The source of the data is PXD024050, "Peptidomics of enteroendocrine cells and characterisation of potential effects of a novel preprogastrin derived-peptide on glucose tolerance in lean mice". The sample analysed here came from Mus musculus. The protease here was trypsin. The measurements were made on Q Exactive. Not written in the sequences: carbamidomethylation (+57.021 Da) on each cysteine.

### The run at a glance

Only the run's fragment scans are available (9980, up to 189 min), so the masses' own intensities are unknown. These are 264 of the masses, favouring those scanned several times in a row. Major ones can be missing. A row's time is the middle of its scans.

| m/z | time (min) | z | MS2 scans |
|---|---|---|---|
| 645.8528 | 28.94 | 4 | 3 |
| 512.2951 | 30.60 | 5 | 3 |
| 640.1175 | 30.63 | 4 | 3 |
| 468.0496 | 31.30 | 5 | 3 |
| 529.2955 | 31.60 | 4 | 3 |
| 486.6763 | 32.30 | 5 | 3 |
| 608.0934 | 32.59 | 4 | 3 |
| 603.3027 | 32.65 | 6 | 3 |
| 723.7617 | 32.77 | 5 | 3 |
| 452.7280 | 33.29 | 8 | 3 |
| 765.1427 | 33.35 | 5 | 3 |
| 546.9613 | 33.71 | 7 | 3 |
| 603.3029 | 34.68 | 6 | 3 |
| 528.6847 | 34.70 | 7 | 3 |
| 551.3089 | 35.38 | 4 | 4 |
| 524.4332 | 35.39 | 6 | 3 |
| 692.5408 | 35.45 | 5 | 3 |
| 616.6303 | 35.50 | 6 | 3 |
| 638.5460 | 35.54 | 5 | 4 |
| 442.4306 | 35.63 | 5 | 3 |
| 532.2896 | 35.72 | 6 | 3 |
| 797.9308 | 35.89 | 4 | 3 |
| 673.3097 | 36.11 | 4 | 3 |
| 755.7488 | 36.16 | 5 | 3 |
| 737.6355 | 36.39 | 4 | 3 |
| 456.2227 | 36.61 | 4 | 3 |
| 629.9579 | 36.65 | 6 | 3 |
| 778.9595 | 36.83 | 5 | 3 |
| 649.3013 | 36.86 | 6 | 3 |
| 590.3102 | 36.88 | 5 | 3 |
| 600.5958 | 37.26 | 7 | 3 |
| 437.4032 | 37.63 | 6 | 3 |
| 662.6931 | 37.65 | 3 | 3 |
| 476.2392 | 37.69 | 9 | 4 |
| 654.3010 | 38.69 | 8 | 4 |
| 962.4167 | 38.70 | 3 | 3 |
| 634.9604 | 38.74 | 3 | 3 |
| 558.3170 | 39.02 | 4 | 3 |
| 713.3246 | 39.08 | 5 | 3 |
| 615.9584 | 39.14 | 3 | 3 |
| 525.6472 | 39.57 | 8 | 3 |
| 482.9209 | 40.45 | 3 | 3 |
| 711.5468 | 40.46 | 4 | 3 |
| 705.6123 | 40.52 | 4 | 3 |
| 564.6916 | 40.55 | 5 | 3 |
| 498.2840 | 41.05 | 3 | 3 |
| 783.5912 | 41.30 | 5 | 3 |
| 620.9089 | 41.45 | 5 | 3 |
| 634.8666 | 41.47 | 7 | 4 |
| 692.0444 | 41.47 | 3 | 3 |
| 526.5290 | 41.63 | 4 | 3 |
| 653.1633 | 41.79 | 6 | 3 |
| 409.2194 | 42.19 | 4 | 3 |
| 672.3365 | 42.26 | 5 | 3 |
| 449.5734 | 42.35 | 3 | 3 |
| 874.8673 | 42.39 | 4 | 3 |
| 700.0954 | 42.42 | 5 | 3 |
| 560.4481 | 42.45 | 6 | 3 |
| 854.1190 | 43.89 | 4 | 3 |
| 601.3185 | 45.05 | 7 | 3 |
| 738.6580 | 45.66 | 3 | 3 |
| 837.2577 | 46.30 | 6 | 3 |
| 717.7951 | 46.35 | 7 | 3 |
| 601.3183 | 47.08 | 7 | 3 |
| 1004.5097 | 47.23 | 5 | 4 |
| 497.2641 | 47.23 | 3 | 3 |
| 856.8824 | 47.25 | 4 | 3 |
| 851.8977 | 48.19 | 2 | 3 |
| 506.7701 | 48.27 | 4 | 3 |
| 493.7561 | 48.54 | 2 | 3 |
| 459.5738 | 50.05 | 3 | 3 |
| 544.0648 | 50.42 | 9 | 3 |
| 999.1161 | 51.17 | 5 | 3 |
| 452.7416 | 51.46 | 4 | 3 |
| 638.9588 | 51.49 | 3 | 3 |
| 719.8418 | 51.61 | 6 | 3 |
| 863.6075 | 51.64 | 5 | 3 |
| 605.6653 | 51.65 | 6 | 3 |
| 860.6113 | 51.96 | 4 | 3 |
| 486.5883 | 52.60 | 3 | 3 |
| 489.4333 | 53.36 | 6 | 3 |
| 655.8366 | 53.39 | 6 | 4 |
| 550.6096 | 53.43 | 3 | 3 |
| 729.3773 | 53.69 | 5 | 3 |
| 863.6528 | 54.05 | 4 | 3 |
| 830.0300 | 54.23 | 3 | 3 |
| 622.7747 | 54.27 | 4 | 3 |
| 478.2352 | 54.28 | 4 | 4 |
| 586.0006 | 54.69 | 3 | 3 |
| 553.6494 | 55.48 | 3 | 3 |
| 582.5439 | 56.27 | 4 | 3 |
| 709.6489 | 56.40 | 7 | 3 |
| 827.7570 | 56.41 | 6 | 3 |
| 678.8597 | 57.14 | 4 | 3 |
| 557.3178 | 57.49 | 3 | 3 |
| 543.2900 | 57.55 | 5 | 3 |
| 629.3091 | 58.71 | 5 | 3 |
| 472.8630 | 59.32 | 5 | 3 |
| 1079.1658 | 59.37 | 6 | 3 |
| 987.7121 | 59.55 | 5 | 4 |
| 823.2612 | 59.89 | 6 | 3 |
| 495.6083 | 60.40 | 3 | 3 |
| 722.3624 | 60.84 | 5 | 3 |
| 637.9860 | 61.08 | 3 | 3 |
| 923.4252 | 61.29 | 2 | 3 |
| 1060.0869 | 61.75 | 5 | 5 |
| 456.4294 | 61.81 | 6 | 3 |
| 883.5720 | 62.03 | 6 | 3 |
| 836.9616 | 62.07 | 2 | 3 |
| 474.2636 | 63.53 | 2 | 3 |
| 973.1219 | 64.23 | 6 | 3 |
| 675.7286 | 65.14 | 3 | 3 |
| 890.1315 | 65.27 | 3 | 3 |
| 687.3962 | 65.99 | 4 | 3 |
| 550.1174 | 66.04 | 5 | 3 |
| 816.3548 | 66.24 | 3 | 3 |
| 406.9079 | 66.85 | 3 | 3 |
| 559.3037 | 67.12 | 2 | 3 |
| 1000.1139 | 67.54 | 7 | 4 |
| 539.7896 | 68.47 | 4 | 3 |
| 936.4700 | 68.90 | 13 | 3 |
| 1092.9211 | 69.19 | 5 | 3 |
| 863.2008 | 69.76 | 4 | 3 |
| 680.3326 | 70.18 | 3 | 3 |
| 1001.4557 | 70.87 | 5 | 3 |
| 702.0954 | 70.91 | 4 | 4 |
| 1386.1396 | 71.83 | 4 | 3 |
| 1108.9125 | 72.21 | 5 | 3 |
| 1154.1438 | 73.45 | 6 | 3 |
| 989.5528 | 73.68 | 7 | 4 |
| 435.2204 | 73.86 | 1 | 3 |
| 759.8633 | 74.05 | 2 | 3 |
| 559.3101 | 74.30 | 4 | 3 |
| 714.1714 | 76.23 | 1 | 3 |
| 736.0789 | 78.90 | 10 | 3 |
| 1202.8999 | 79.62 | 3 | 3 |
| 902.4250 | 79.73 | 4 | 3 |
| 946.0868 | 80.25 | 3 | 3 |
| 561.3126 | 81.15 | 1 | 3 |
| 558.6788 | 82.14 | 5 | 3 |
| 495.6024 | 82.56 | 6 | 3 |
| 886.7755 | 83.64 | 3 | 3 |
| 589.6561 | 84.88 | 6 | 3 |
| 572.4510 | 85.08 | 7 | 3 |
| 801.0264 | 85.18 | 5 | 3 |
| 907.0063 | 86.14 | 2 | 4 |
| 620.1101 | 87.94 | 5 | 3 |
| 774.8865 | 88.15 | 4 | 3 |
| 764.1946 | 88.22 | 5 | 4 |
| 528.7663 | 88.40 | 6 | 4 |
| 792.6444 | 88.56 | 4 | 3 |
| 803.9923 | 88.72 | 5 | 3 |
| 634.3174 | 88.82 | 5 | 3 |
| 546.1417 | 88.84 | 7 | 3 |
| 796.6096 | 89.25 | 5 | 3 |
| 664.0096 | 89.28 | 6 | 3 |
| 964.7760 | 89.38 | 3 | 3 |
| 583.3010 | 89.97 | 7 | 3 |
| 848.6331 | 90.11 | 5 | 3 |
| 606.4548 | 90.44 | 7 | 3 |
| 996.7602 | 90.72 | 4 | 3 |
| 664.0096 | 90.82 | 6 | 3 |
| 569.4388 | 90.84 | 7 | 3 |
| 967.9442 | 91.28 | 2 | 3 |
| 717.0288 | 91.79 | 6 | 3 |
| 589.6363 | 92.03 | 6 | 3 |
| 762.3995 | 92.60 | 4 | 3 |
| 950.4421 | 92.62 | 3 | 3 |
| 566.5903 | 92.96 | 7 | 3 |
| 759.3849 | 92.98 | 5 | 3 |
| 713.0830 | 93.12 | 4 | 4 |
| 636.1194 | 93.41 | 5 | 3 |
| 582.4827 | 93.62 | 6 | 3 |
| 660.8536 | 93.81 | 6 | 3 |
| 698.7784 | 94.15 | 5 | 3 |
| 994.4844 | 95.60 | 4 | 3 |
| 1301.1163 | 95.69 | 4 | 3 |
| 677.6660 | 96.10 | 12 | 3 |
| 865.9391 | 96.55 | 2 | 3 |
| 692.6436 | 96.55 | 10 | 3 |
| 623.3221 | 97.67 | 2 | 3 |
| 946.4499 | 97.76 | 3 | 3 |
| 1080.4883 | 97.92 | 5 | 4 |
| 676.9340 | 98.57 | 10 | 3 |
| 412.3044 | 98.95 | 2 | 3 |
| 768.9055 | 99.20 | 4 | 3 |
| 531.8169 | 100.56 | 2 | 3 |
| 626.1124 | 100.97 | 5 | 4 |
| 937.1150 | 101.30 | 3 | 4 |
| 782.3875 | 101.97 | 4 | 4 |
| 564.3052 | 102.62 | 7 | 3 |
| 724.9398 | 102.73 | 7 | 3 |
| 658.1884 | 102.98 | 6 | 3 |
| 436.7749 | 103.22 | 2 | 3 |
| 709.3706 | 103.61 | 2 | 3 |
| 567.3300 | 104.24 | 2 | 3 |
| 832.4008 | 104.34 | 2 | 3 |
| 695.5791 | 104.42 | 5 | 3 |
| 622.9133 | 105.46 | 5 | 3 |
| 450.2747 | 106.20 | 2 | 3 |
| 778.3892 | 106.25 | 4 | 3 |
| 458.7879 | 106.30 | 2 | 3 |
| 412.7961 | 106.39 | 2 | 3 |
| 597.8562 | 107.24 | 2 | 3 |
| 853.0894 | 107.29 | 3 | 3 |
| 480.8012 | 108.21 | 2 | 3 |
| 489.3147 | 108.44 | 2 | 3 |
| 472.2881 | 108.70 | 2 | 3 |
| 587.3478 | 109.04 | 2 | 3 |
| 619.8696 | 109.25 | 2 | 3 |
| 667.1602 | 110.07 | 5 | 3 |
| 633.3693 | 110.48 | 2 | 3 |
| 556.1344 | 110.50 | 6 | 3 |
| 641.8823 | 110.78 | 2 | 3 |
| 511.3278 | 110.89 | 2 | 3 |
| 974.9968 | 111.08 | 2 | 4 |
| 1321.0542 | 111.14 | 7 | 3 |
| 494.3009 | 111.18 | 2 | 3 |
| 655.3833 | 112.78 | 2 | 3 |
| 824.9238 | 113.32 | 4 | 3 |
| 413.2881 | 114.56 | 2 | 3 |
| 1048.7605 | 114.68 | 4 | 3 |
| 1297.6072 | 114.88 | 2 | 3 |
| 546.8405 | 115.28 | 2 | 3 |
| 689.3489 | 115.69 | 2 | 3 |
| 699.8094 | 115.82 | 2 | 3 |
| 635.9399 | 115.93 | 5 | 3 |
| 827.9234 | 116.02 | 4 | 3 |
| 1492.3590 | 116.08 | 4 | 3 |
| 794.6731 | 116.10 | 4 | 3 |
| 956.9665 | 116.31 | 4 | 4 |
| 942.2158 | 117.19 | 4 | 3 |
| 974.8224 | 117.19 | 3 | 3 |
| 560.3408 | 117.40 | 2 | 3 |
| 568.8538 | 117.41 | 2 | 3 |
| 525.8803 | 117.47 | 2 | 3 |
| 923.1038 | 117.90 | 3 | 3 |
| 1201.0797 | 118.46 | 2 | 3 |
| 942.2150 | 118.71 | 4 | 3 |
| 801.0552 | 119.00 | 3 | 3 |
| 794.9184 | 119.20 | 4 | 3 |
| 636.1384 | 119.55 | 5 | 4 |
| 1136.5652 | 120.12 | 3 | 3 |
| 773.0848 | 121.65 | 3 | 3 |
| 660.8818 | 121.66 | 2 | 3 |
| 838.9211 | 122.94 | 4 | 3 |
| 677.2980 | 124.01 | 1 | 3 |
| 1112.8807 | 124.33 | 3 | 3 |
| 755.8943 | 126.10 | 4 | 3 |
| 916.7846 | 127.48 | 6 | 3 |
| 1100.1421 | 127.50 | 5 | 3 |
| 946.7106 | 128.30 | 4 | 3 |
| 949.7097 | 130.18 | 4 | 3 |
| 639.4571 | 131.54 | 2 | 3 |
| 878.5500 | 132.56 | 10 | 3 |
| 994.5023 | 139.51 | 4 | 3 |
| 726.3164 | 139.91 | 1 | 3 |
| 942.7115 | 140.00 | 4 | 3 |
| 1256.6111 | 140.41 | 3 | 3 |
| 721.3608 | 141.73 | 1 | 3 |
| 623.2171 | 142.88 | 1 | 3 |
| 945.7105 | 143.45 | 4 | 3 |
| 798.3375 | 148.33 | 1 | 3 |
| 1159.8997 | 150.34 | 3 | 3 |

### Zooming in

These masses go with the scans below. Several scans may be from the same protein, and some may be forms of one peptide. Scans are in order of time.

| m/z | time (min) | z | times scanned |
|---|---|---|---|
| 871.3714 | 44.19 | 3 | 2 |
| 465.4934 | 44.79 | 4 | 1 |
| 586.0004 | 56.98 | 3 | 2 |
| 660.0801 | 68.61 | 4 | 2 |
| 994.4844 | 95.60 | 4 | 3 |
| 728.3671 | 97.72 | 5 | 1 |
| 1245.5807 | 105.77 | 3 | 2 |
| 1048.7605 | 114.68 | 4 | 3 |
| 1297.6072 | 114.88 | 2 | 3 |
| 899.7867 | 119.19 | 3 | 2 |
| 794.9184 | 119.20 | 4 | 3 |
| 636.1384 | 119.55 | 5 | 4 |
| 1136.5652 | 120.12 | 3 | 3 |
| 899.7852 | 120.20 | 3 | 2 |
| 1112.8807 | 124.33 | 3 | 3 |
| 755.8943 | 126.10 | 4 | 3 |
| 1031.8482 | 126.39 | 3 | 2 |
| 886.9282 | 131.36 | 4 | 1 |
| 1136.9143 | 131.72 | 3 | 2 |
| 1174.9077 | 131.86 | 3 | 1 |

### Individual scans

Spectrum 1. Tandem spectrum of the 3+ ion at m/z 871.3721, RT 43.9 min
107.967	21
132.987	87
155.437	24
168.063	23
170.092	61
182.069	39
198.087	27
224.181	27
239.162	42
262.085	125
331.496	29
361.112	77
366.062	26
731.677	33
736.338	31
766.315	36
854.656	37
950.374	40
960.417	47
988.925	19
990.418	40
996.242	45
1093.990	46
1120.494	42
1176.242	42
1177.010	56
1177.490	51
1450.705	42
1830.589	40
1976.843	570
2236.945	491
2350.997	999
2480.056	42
Labelled peaks:
| m/z | ion |
|---|---|
| 736.338 | y16 2+ |
| 960.417 | y21 2+ |
| 1976.843 | y22 |
| 988.925 | y22 2+ |
| 2236.945 | y24 |
| 2350.997 | y26 |
| 262.085 | b2 |
| 198.087 | b2-CH4SO |
Potential peptides:
#1 NM[Oxidation]GGPYGGGNYGPGGSGGSGGYGGRSRY - 60%
#2 none of these - 40%

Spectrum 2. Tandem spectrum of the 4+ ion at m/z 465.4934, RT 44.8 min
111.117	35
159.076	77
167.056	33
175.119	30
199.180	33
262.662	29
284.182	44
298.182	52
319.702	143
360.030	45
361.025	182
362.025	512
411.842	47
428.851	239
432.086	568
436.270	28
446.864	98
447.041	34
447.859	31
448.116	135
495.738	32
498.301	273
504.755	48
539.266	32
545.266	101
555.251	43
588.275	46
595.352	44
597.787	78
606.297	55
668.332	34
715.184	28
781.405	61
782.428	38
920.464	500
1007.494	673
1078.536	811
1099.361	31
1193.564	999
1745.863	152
Labelled peaks:
| m/z | ion |
|---|---|
| 175.119 | y1 |
| 606.297 | y5 |
| 920.464 | y8 |
| 1007.494 | y9 |
| 1078.536 | y10 |
| 1193.564 | y11 |
| 1745.863 | y16 |
| 498.301 | b4 |
| 595.352 | b5 |
| 298.182 | b5 2+ |
| 781.405 | b7 |
| 495.738 | y9-NH3 2+ |
| 588.275 | y11-H2O 2+ |
| 199.180 | a2 |
| 159.076 | internal-AS |
Potential peptides:
#1 LLRDPADASGTRWASSR - 95%

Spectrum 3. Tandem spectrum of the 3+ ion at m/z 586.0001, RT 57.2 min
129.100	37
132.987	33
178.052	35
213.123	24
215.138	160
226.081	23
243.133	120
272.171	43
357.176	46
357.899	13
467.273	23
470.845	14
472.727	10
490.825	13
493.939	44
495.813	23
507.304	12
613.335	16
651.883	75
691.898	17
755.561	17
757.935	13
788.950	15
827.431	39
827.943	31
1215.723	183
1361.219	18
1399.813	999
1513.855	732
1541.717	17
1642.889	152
Labelled peaks:
| m/z | ion |
|---|---|
| 213.123 | y2 |
| 495.813 | y9 2+ |
| 1215.723 | y11 |
| 651.883 | y12 2+ |
| 1399.813 | y13 |
| 467.273 | y13 3+ |
| 1513.855 | y14 |
| 1642.889 | y15 |
| 243.133 | b2 |
| 357.176 | b3 |
| 691.898 | y13-NH3 2+ |
| 215.138 | a2 |
Potential peptides:
#1 LENPSPQAPARRLLPP - 90%

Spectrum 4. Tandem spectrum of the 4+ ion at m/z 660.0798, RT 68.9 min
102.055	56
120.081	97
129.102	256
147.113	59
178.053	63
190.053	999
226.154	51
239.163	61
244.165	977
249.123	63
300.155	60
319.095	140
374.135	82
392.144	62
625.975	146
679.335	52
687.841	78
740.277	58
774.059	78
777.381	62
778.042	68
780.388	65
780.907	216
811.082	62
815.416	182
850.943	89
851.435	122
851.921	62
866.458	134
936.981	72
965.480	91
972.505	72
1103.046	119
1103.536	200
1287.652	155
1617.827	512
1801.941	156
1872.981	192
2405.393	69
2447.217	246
Labelled peaks:
| m/z | ion |
|---|---|
| 147.113 | y1 |
| 244.165 | y2 |
| 780.388 | y8 |
| 780.907 | y16 2+ |
| 1617.827 | y17 |
| 1801.941 | y19 |
| 1872.981 | y20 |
| 936.981 | y20 2+ |
| 972.505 | y21 2+ |
| 190.053 | b1 |
| 319.095 | b2 |
| 129.102 | y1-H2O |
| 226.154 | y2-H2O |
| 1103.046 | b22-NH3 2+ |
| 300.155 | internal-DLA |
| 374.135 | internal-EFD-H2O |
| 392.144 | internal-EFD |
| 102.055 | imm E |
| 120.081 | imm F |
Potential peptides:
#1 [Acetyl]-M[Oxidation]EFDLAAALGPGSKKPEGAGHVGDPK - 90%

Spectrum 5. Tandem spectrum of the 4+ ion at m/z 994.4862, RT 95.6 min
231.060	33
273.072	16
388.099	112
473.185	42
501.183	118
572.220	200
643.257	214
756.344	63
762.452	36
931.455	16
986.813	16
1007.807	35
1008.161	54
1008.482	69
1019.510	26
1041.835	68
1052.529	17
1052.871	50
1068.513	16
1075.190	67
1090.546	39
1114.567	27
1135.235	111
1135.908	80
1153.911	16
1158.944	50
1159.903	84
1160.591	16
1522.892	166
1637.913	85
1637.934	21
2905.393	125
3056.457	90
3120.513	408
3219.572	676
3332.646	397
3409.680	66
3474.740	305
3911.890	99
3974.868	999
Labelled peaks:
| m/z | ion |
|---|---|
| 1522.892 | y14 |
| 1637.934 | y15 |
| 931.455 | y27 3+ |
| 1007.807 | y29 3+ |
| 3120.513 | y30 |
| 3219.572 | y31 |
| 3332.646 | y32 |
| 1135.235 | y33 3+ |
| 3474.740 | y34 |
| 273.072 | b2 |
| 388.099 | b3 |
| 501.183 | b4 |
| 572.220 | b5 |
| 643.257 | b6 |
| 756.344 | b7 |
| 473.185 | a4 |
| 231.060 | internal-DD |
Potential peptides:
#1 [Acetyl]-DDDIAALVVDNGSGM[Oxidation]CKAGFAGDDAPRAVFPSIVGRPR - 90%

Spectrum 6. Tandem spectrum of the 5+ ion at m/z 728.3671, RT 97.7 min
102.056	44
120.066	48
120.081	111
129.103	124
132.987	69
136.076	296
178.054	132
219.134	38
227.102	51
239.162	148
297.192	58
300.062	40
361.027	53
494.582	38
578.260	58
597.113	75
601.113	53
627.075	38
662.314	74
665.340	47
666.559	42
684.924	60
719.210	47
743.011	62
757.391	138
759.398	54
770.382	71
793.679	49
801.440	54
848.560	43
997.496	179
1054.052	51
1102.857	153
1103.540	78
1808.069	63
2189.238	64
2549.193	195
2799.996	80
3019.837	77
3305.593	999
Labelled peaks:
| m/z | ion |
|---|---|
| 997.496 | y18 2+ |
| 665.340 | y18 3+ |
| 1054.052 | y19 2+ |
| 1102.857 | b30 3+ |
| 129.103 | y1-H2O |
| 102.056 | imm E |
| 120.081 | imm F |
| 136.076 | imm Y |
Potential peptides:
#1 TISAKTHNSALEYN[Deamidated]IFEGMECRGSPLVVISQGK - 30%
#2 TISAKTHN[Deamidated]SALEYNIFEGMECRGSPLVVISQGK - 20%
#3 TISAKTHNSALEYNIFEGMECRGSPLVVISQGK as its M+1 isotope - 10%
#4 none of these - 40%
Deamidation and a 13C precursor both add about 1 Da.

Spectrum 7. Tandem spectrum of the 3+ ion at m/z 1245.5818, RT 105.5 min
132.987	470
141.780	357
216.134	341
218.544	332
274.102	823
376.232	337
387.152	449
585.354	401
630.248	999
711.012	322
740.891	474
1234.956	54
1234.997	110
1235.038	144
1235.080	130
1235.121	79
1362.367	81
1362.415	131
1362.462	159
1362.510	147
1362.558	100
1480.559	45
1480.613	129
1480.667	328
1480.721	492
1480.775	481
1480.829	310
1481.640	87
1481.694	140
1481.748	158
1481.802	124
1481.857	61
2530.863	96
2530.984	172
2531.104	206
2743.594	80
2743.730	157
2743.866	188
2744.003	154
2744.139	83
Labelled peaks:
| m/z | ion |
|---|---|
| 585.354 | y5 |
| 1480.775 | y14 |
| 740.891 | y14 2+ |
| 387.152 | b4 |
| 630.248 | b6 |
| 274.102 | internal-SAD |
Potential peptides:
#1 [Acetyl]-ASADWGYGSENGPDQWSKLYPIANGNNQSPIDIK - 60%
#2 none of these - 40%

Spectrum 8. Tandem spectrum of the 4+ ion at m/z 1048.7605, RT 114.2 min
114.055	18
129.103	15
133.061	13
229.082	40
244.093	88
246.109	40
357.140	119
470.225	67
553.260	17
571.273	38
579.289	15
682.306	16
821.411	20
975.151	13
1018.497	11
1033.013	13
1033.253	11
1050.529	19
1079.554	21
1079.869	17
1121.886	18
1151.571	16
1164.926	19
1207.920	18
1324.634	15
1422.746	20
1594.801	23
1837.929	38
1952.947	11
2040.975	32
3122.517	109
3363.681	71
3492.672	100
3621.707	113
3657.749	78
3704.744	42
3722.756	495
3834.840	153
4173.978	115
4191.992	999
Labelled peaks:
| m/z | ion |
|---|---|
| 579.289 | y5 |
| 821.411 | y7 |
| 1422.746 | y13 |
| 1594.801 | y15 |
| 1837.929 | y17 |
| 1952.947 | y18 |
| 1050.529 | y19 2+ |
| 3122.517 | y28 |
| 3363.681 | y30 |
| 1121.886 | y30 3+ |
| 3492.672 | y31 |
| 1164.926 | y31 3+ |
| 3621.707 | y32 |
| 1207.920 | y32 3+ |
| 3722.756 | y33 |
| 114.055 | b1 |
| 229.082 | b2 |
| 357.140 | b3 |
| 470.225 | b4 |
| 571.273 | b5 |
| 3704.744 | y33-H2O |
| 553.260 | b5-H2O |
| 682.306 | b6-H2O |
| 4191.992 | precursor |
| 244.093 | internal-DQ |
Potential peptides:
#1 [Acetyl]-ADQLTEEQIAEFKEAFSLFDKDGDGTITTKELGTVM[Oxidation]R - 90%

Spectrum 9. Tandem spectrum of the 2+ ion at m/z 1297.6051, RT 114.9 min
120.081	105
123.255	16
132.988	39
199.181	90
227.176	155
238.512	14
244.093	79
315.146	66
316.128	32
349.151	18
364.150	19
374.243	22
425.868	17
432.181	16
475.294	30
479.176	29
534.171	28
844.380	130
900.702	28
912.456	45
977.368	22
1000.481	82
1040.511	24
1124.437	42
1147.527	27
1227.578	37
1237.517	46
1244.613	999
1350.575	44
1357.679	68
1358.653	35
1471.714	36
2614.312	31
Labelled peaks:
| m/z | ion |
|---|---|
| 844.380 | y7 |
| 1000.481 | y8 |
| 1244.613 | y10 |
| 1357.679 | y11 |
| 1471.714 | y12 |
| 227.176 | b2 |
| 374.243 | b3 |
| 475.294 | b4 |
| 1237.517 | b11 |
| 315.146 | y2-H2O |
| 316.128 | y2-NH3 |
| 1227.578 | y10-NH3 |
| 199.181 | a2 |
| 244.093 | internal-EN |
| 364.150 | internal-FTD |
| 479.176 | internal-FTDD |
| 120.081 | imm F |
Potential peptides:
#1 LLFTDDSDSENLPFRPEGLDQW - 90%

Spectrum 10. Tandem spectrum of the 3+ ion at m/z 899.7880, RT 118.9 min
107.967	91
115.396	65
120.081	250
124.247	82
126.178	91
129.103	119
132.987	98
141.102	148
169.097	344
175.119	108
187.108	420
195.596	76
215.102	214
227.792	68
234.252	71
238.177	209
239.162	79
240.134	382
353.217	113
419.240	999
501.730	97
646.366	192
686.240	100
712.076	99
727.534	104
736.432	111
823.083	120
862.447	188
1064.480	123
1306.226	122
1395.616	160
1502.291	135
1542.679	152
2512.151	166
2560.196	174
Labelled peaks:
| m/z | ion |
|---|---|
| 175.119 | y1 |
| 419.240 | y3 |
| 646.366 | y5 |
| 862.447 | y7 |
| 1064.480 | y9 |
| 1395.616 | y12 |
| 1542.679 | y13 |
| 215.102 | b2 |
| 187.108 | a2 |
| 141.102 | internal-PA-CO |
| 169.097 | internal-PA |
| 240.134 | internal-PAA |
| 353.217 | internal-PAAL |
| 120.081 | imm F |
Potential peptides:
#1 DVPAALFSKLLFTDDSDSENLPFR - 90%

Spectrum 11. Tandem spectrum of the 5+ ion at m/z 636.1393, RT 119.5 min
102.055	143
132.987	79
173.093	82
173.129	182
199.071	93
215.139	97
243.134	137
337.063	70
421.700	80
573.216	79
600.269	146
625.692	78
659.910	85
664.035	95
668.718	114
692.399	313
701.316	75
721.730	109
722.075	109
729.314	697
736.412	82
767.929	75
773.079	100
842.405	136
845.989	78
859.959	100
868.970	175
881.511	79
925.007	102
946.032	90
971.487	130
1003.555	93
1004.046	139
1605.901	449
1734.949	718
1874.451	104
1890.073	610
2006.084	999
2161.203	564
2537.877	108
Labelled peaks:
| m/z | ion |
|---|---|
| 767.929 | y13 2+ |
| 1605.901 | y14 |
| 1734.949 | y15 |
| 2006.084 | y18 |
| 1003.555 | y18 2+ |
| 600.269 | b5 |
| 729.314 | b6 |
| 842.405 | b7 |
| 421.700 | b7 2+ |
| 701.316 | a6 |
| 215.139 | internal-EL-CO |
| 243.134 | internal-EL |
| 102.055 | imm E |
Potential peptides:
#1 RAEDQELESLSAIEAELEKVAHQLQALR - 85%
#2 AEDQELESLSAIEAELEKVAHQLQALRR - 5%
Different peptides fit this precursor.

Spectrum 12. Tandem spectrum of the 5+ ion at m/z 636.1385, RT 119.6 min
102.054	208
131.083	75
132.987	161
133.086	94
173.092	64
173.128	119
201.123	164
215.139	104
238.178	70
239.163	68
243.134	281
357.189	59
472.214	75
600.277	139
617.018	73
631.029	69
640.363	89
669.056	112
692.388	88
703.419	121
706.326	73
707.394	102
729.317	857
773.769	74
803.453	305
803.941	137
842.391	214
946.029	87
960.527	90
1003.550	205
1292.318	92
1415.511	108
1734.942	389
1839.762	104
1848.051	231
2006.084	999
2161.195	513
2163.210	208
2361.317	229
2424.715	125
The same precursor as scan 11 and at about the same time. Shared peaks include scan 11's b5, b6, b7, y15, y18 and y18 2+.
Labelled peaks:
| m/z | ion |
|---|---|
| 703.419 | y12 2+ |
| 803.453 | y14 2+ |
| 1734.942 | y15 |
| 1848.051 | y16 |
| 640.363 | y17 3+ |
| 2006.084 | y18 |
| 1003.550 | y18 2+ |
| 357.189 | b3 |
| 472.214 | b4 |
| 600.277 | b5 |
| 729.317 | b6 |
| 842.391 | b7 |
| 173.128 | internal-SL-CO |
| 201.123 | internal-SL |
| 215.139 | internal-EL-CO |
| 243.134 | internal-EL |
| 102.054 | imm E |
Potential peptides:
#1 RAEDQELESLSAIEAELEKVAHQLQALR - 90%

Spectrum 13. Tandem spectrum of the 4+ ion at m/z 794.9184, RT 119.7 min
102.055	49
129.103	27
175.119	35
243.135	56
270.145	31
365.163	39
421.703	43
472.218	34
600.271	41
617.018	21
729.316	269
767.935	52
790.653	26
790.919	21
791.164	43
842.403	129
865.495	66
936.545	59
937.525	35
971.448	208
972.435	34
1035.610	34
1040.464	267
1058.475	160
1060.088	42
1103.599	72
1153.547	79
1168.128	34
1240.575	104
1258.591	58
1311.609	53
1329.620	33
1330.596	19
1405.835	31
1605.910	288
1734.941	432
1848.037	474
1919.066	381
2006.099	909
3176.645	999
The same neutral mass as scan 12, at another charge and at about the same time. Shared peaks include scan 12's b4, b5, b6, b7, y15, y16 and y18.
Labelled peaks:
| m/z | ion |
|---|---|
| 175.119 | y1 |
| 865.495 | y7 |
| 936.545 | y8 |
| 1035.610 | y9 |
| 1405.835 | y12 |
| 767.935 | y13 2+ |
| 1605.910 | y14 |
| 1734.941 | y15 |
| 1848.037 | y16 |
| 1919.066 | y17 |
| 2006.099 | y18 |
| 1060.088 | y19 2+ |
| 1103.599 | y20 2+ |
| 1168.128 | y21 2+ |
| 472.218 | b4 |
| 600.271 | b5 |
| 729.316 | b6 |
| 365.163 | b6 2+ |
| 842.403 | b7 |
| 421.703 | b7 2+ |
| 971.448 | b8 |
| 1058.475 | b9 |
| 1258.591 | b11 |
| 1329.620 | b12 |
| 1040.464 | b9-H2O |
| 1153.547 | b10-H2O |
| 1240.575 | b11-H2O |
| 1311.609 | b12-H2O |
| 790.653 | precursor-NH3 4+ |
| 3176.645 | precursor |
| 243.135 | internal-EL |
| 102.055 | imm E |
Potential peptides:
#1 RAEDQELESLSAIEAELEKVAHQLQALR - 99%

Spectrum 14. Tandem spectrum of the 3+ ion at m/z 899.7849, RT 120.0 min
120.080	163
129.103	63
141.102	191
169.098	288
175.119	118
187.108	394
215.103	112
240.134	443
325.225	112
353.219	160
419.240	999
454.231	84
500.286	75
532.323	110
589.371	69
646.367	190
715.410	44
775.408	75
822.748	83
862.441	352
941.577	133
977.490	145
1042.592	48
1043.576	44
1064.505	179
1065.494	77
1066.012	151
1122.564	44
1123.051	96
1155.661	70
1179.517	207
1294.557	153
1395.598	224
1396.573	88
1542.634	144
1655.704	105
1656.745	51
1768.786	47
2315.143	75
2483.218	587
Same precursor as scan 10. Shared peaks include that scan's b2, y1, y3, y5, y7 and y12.
Labelled peaks:
| m/z | ion |
|---|---|
| 175.119 | y1 |
| 419.240 | y3 |
| 532.323 | y4 |
| 646.367 | y5 |
| 775.408 | y6 |
| 862.441 | y7 |
| 1064.505 | y9 |
| 1179.517 | y10 |
| 1294.557 | y11 |
| 1395.598 | y12 |
| 1066.012 | y18 2+ |
| 1122.564 | y19 2+ |
| 2315.143 | y20 |
| 2483.218 | y22 |
| 215.103 | b2 |
| 454.231 | b5 |
| 1042.592 | b10 |
| 1155.661 | b11 |
| 187.108 | a2 |
| 141.102 | internal-PA-CO |
| 169.098 | internal-PA |
| 240.134 | internal-PAA |
| 353.219 | internal-PAAL |
| 500.286 | internal-PAALF |
| 120.080 | imm F |
Potential peptides:
#1 DVPAALFSKLLFTDDSDSENLPFR - 99%

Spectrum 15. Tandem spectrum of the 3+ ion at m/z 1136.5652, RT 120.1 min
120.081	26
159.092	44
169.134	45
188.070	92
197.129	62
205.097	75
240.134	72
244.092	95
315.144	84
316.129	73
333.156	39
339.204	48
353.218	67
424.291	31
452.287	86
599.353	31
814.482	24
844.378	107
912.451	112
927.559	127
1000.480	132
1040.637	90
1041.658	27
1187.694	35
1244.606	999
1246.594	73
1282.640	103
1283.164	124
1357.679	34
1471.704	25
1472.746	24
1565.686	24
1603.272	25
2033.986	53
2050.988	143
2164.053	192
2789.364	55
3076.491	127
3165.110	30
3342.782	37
Compared with scan 9, the neutral mass is about 813.48 Da heavier. Recurring here: scan 9's y7, y8, y10, y11 and y12. Shifted by that mass: scan 9's b2 to 1040.637 (b10 here), b11 to 2050.988 (b19 here).
Labelled peaks:
| m/z | ion |
|---|---|
| 205.097 | y1 |
| 333.156 | y2 |
| 844.378 | y7 |
| 1000.480 | y8 |
| 1244.606 | y10 |
| 1357.679 | y11 |
| 1471.704 | y12 |
| 197.129 | b2 |
| 339.204 | b4 |
| 452.287 | b5 |
| 599.353 | b6 |
| 814.482 | b8 |
| 927.559 | b9 |
| 1040.637 | b10 |
| 2050.988 | b19 |
| 2164.053 | b20 |
| 1282.640 | b23 2+ |
| 315.144 | y2-H2O |
| 316.129 | y2-NH3 |
| 2033.986 | b19-NH3 |
| 169.134 | a2 |
| 424.291 | a5 |
| 240.134 | internal-PAA |
| 244.092 | internal-EN |
| 353.218 | internal-PAAL |
| 120.081 | imm F |
| 159.092 | imm W |
Potential peptides:
#1 VPAALFSKLLFTDDSDSENLPFRPEGLDQW - 90%

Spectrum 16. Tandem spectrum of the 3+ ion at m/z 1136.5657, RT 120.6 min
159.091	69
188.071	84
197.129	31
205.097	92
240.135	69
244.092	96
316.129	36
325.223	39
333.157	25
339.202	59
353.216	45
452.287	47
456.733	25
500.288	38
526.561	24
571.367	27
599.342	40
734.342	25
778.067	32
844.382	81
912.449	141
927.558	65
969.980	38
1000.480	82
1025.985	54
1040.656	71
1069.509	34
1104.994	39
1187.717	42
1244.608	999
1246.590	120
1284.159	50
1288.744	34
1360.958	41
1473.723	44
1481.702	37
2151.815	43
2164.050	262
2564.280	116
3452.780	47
Same precursor as scan 15. Shared peaks include that scan's b9, b10, b20, y1, y2, y7, y8 and y10.
Labelled peaks:
| m/z | ion |
|---|---|
| 205.097 | y1 |
| 333.157 | y2 |
| 844.382 | y7 |
| 1000.480 | y8 |
| 1244.608 | y10 |
| 197.129 | b2 |
| 339.202 | b4 |
| 452.287 | b5 |
| 927.558 | b9 |
| 1040.656 | b10 |
| 1187.717 | b11 |
| 1288.744 | b12 |
| 1025.985 | b19 2+ |
| 2164.050 | b20 |
| 2564.280 | b23 |
| 316.129 | y2-NH3 |
| 240.135 | internal-PAA |
| 244.092 | internal-EN |
| 353.216 | internal-PAAL |
| 500.288 | internal-PAALF |
| 159.091 | imm W |
Potential peptides:
#1 VPAALFSKLLFTDDSDSENLPFRPEGLDQW - 90%

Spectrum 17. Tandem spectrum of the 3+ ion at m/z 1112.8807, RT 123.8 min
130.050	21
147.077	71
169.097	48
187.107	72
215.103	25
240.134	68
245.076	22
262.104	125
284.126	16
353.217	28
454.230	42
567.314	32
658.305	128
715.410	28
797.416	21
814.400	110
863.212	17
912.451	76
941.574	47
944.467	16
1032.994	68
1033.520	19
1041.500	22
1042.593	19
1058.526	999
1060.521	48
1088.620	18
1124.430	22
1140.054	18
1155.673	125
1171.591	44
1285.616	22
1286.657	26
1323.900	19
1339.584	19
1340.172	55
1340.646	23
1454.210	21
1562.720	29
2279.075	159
Compared with scan 10, the neutral mass is about 639.28 Da heavier. Shared peaks include scan 10's b2. Moved by the same mass: that scan's y1 to 814.400 (y7 here), y3 to 1058.526 (y9 here).
Labelled peaks:
| m/z | ion |
|---|---|
| 147.077 | y1 |
| 262.104 | y2 |
| 658.305 | y6 |
| 814.400 | y7 |
| 1058.526 | y9 |
| 1171.591 | y10 |
| 215.103 | b2 |
| 454.230 | b5 |
| 567.314 | b6 |
| 1042.593 | b10 |
| 1155.673 | b11 |
| 2279.075 | b21 |
| 1140.054 | b21 2+ |
| 1340.172 | b24 2+ |
| 130.050 | y1-NH3 |
| 245.076 | y2-NH3 |
| 1041.500 | y9-NH3 |
| 187.107 | a2 |
| 169.097 | internal-PA |
| 240.134 | internal-PAA |
| 284.126 | internal-PEG |
| 353.217 | internal-PAAL |
Potential peptides:
#1 DVPAALFSKLLFTDDSDSENLPFRPEGLDQ - 90%

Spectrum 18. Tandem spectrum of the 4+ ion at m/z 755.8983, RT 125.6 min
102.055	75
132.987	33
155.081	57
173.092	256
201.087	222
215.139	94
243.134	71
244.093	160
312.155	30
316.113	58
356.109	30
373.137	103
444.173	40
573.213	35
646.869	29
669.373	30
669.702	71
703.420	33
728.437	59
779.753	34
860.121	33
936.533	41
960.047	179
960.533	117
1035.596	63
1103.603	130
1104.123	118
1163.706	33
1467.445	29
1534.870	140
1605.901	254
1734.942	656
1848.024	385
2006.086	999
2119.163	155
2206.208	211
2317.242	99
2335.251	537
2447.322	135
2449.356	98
Relative to scan 13, this peptide measures about 156.08 Da lighter. Recurring here: scan 13's y8, y9, y14, y15, y16, y18 and y20 2+.
Labelled peaks:
| m/z | ion |
|---|---|
| 728.437 | y6 |
| 936.533 | y8 |
| 1035.596 | y9 |
| 1163.706 | y10 |
| 646.869 | y11 2+ |
| 703.420 | y12 2+ |
| 1534.870 | y13 |
| 1605.901 | y14 |
| 1734.942 | y15 |
| 1848.024 | y16 |
| 960.047 | y17 2+ |
| 2006.086 | y18 |
| 669.373 | y18 3+ |
| 2119.163 | y19 |
| 2206.208 | y20 |
| 1103.603 | y20 2+ |
| 2335.251 | y21 |
| 201.087 | b2 |
| 316.113 | b3 |
| 444.173 | b4 |
| 573.213 | b5 |
| 2317.242 | y21-H2O |
| 173.092 | a2 |
| 215.139 | internal-EL-CO |
| 243.134 | internal-EL |
| 244.093 | internal-DQ |
| 373.137 | internal-EDQ |
| 102.055 | imm E |
| 669.702 | y18 3+ M+1 |
Potential peptides:
#1 AEDQELESLSAIEAELEKVAHQLQALR - 90%

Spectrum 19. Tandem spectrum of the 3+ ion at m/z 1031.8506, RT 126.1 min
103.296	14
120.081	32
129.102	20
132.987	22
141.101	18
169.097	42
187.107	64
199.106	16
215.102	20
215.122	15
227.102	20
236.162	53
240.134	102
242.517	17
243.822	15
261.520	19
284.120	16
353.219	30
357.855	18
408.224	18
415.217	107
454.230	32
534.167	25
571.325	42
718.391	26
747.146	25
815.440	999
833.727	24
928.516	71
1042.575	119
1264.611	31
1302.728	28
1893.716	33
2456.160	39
Against scan 17, this peptide measures about 243.09 Da lighter. Shared peaks include scan 17's b2, b5 and b10. Shifted by that mass: that scan's y6 to 415.217 (y4 here), y9 to 815.440 (y7 here), y10 to 928.516 (y8 here).
Labelled peaks:
| m/z | ion |
|---|---|
| 415.217 | y4 |
| 571.325 | y5 |
| 718.391 | y6 |
| 815.440 | y7 |
| 408.224 | y7 2+ |
| 928.516 | y8 |
| 215.102 | b2 |
| 454.230 | b5 |
| 1042.575 | b10 |
| 1302.728 | b12 |
| 187.107 | a2 |
| 141.101 | internal-PA-CO |
| 169.097 | internal-PA |
| 199.106 | internal-PE-CO |
| 227.102 | internal-PE |
| 240.134 | internal-PAA |
| 353.219 | internal-PAAL |
| 120.081 | imm F |
Potential peptides:
#1 DVPAALFSKLLFTDDSDSENLPFRPEGL - 90%

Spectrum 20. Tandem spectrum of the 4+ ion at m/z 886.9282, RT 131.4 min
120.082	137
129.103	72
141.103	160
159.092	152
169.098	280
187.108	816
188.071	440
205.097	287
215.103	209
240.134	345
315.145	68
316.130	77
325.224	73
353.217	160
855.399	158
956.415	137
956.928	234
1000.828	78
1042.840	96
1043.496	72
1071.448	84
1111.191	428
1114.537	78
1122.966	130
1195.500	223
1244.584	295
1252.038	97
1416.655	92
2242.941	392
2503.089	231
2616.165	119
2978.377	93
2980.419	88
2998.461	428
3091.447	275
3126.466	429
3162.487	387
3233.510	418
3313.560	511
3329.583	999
Labelled peaks:
| m/z | ion |
|---|---|
| 205.097 | y1 |
| 1244.584 | y10 |
| 855.399 | y14 2+ |
| 956.415 | y16 2+ |
| 1071.448 | y18 2+ |
| 2242.941 | y19 |
| 1195.500 | y20 2+ |
| 2503.089 | y21 |
| 1252.038 | y21 2+ |
| 2616.165 | y22 |
| 2978.377 | y25 |
| 3091.447 | y26 |
| 3162.487 | y27 |
| 3233.510 | y28 |
| 215.103 | b2 |
| 315.145 | y2-H2O |
| 316.130 | y2-NH3 |
| 3313.560 | y29-NH3 |
| 187.108 | a2 |
| 141.103 | internal-PA-CO |
| 169.098 | internal-PA |
| 240.134 | internal-PAA |
| 353.217 | internal-PAAL |
| 120.082 | imm F |
| 159.092 | imm W |
Potential peptides:
#1 DVPAALFSKLLFTDDSDSENLPFRPEGLDQW + a sodium ion in place of a proton (+21.982 Da) (site open) - 40%
#2 none of these - 60%

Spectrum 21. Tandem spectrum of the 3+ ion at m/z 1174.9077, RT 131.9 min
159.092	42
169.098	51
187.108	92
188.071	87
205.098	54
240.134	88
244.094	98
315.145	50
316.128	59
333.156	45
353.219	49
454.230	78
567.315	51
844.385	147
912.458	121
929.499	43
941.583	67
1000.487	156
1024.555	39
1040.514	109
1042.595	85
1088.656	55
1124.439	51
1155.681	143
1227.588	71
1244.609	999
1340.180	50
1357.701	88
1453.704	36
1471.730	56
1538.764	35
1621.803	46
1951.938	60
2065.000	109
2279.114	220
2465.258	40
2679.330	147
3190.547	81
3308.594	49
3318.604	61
Relative to scan 16, this peptide measures about 115.03 Da heavier. Shared peaks include scan 16's y1, y2, y7, y8 and y10. Shifted by that mass: that scan's b4 to 454.230 (b5 here), b5 to 567.315 (b6 here), b9 to 1042.595 (b10 here), b10 to 1155.681 (b11 here), b20 to 2279.114 (b21 here).
Labelled peaks:
| m/z | ion |
|---|---|
| 205.098 | y1 |
| 333.156 | y2 |
| 844.385 | y7 |
| 1000.487 | y8 |
| 1244.609 | y10 |
| 1357.701 | y11 |
| 1471.730 | y12 |
| 3308.594 | y29 |
| 454.230 | b5 |
| 567.315 | b6 |
| 1042.595 | b10 |
| 1155.681 | b11 |
| 2279.114 | b21 |
| 2679.330 | b24 |
| 1340.180 | b24 2+ |
| 3190.547 | b29 |
| 3318.604 | b30 |
| 315.145 | y2-H2O |
| 316.128 | y2-NH3 |
| 1227.588 | y10-NH3 |
| 187.108 | a2 |
| 169.098 | internal-PA |
| 240.134 | internal-PAA |
| 244.094 | internal-EN |
| 353.219 | internal-PAAL |
| 159.092 | imm W |
Potential peptides:
#1 DVPAALFSKLLFTDDSDSENLPFRPEGLDQW - 90%

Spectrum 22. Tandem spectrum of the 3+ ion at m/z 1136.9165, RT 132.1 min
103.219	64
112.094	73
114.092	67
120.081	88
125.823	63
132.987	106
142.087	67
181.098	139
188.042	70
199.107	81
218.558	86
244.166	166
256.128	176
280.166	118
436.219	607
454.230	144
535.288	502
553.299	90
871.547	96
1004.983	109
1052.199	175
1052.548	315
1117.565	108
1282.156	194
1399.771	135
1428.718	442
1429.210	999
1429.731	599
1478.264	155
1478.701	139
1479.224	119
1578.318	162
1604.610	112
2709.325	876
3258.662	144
Labelled peaks:
| m/z | ion |
|---|---|
| 244.166 | y2 |
| 1428.718 | y25 2+ |
| 1478.264 | y26 2+ |
| 142.087 | b1 |
| 256.128 | b2 |
| 454.230 | b4 |
| 553.299 | b5 |
| 436.219 | b4-H2O |
| 535.288 | b5-H2O |
| 114.092 | a1 |
| 181.098 | internal-PT-H2O |
| 199.107 | internal-PT |
| 120.081 | imm F |
| 1429.210 | y25 2+ M+1 |
Potential peptides:
#1 [Acetyl]-VNPTVFFDITADDEPLGRVSFELFADKVPK - 60%
#2 none of these - 40%

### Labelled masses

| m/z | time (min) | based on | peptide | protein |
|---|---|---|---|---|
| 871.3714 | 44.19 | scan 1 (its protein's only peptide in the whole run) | NM[Oxidation]GGPYGGGNYGPGGSGGSGGYGGRSRY (uncertain) | Hnrnpa2b1, if the peptide is right (rests on one peptide) |
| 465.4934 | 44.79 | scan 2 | LLRDPADASGTRWASSR | Chgb |
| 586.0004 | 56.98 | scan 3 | LENPSPQAPARRLLPP | Pcsk1n |
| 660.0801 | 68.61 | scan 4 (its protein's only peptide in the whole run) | [Acetyl]-M[Oxidation]EFDLAAALGPGSKKPEGAGHVGDPK | RIKEN cDNA 2200002D01 gene (Q9D809) (rests on one peptide) |
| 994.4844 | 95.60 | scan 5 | [Acetyl]-DDDIAALVVDNGSGM[Oxidation]CKAGFAGDDAPRAVFPSIVGRPR | Actb |
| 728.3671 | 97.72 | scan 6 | TISAKTHNSALEYN[Deamidated]IFEGMECRGSPLVVISQGK (only a guess) | Dpysl2, if the peptide is right |
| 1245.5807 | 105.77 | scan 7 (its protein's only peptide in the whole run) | [Acetyl]-ASADWGYGSENGPDQWSKLYPIANGNNQSPIDIK (uncertain) | Ca1, if the peptide is right (rests on one peptide) |
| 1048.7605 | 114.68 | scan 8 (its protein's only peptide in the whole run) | [Acetyl]-ADQLTEEQIAEFKEAFSLFDKDGDGTITTKELGTVM[Oxidation]R | Calm1 (rests on one peptide) |
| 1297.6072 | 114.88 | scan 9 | LLFTDDSDSENLPFRPEGLDQW | Pyy |
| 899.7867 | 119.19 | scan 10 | DVPAALFSKLLFTDDSDSENLPFR | Pyy |
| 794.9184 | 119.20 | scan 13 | RAEDQELESLSAIEAELEKVAHQLQALR | Chga |
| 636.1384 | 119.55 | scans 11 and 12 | RAEDQELESLSAIEAELEKVAHQLQALR | Chga |
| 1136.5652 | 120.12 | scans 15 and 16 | VPAALFSKLLFTDDSDSENLPFRPEGLDQW | Pyy |
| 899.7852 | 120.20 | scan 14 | DVPAALFSKLLFTDDSDSENLPFR | Pyy |
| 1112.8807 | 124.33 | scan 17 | DVPAALFSKLLFTDDSDSENLPFRPEGLDQ | Pyy |
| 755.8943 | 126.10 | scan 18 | AEDQELESLSAIEAELEKVAHQLQALR | Chga |
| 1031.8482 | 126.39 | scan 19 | DVPAALFSKLLFTDDSDSENLPFRPEGL | Pyy |
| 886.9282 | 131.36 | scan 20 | DVPAALFSKLLFTDDSDSENLPFRPEGLDQW plus a sodium ion in place of a proton (+21.982 Da), site not determined (only a guess) | Pyy, if the peptide is right |
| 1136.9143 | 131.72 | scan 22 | [Acetyl]-VNPTVFFDITADDEPLGRVSFELFADKVPK (uncertain) | Ppia, if the peptide is right |
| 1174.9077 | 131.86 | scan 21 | DVPAALFSKLLFTDDSDSENLPFRPEGLDQW | Pyy |

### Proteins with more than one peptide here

- Scans 9, 10, 14, 15, 16, 17, 19 and 21: 6 peptides of Peptide YY (Pyy, Q9EPS2). These scans cover residues 68-98 of its 98 residues. Scan 20 may belong here too.
- Scans 11, 12, 13 and 18: 2 peptides of Chromogranin-A (Chga, P26339). These scans cover residues 434-461 of its 463 residues.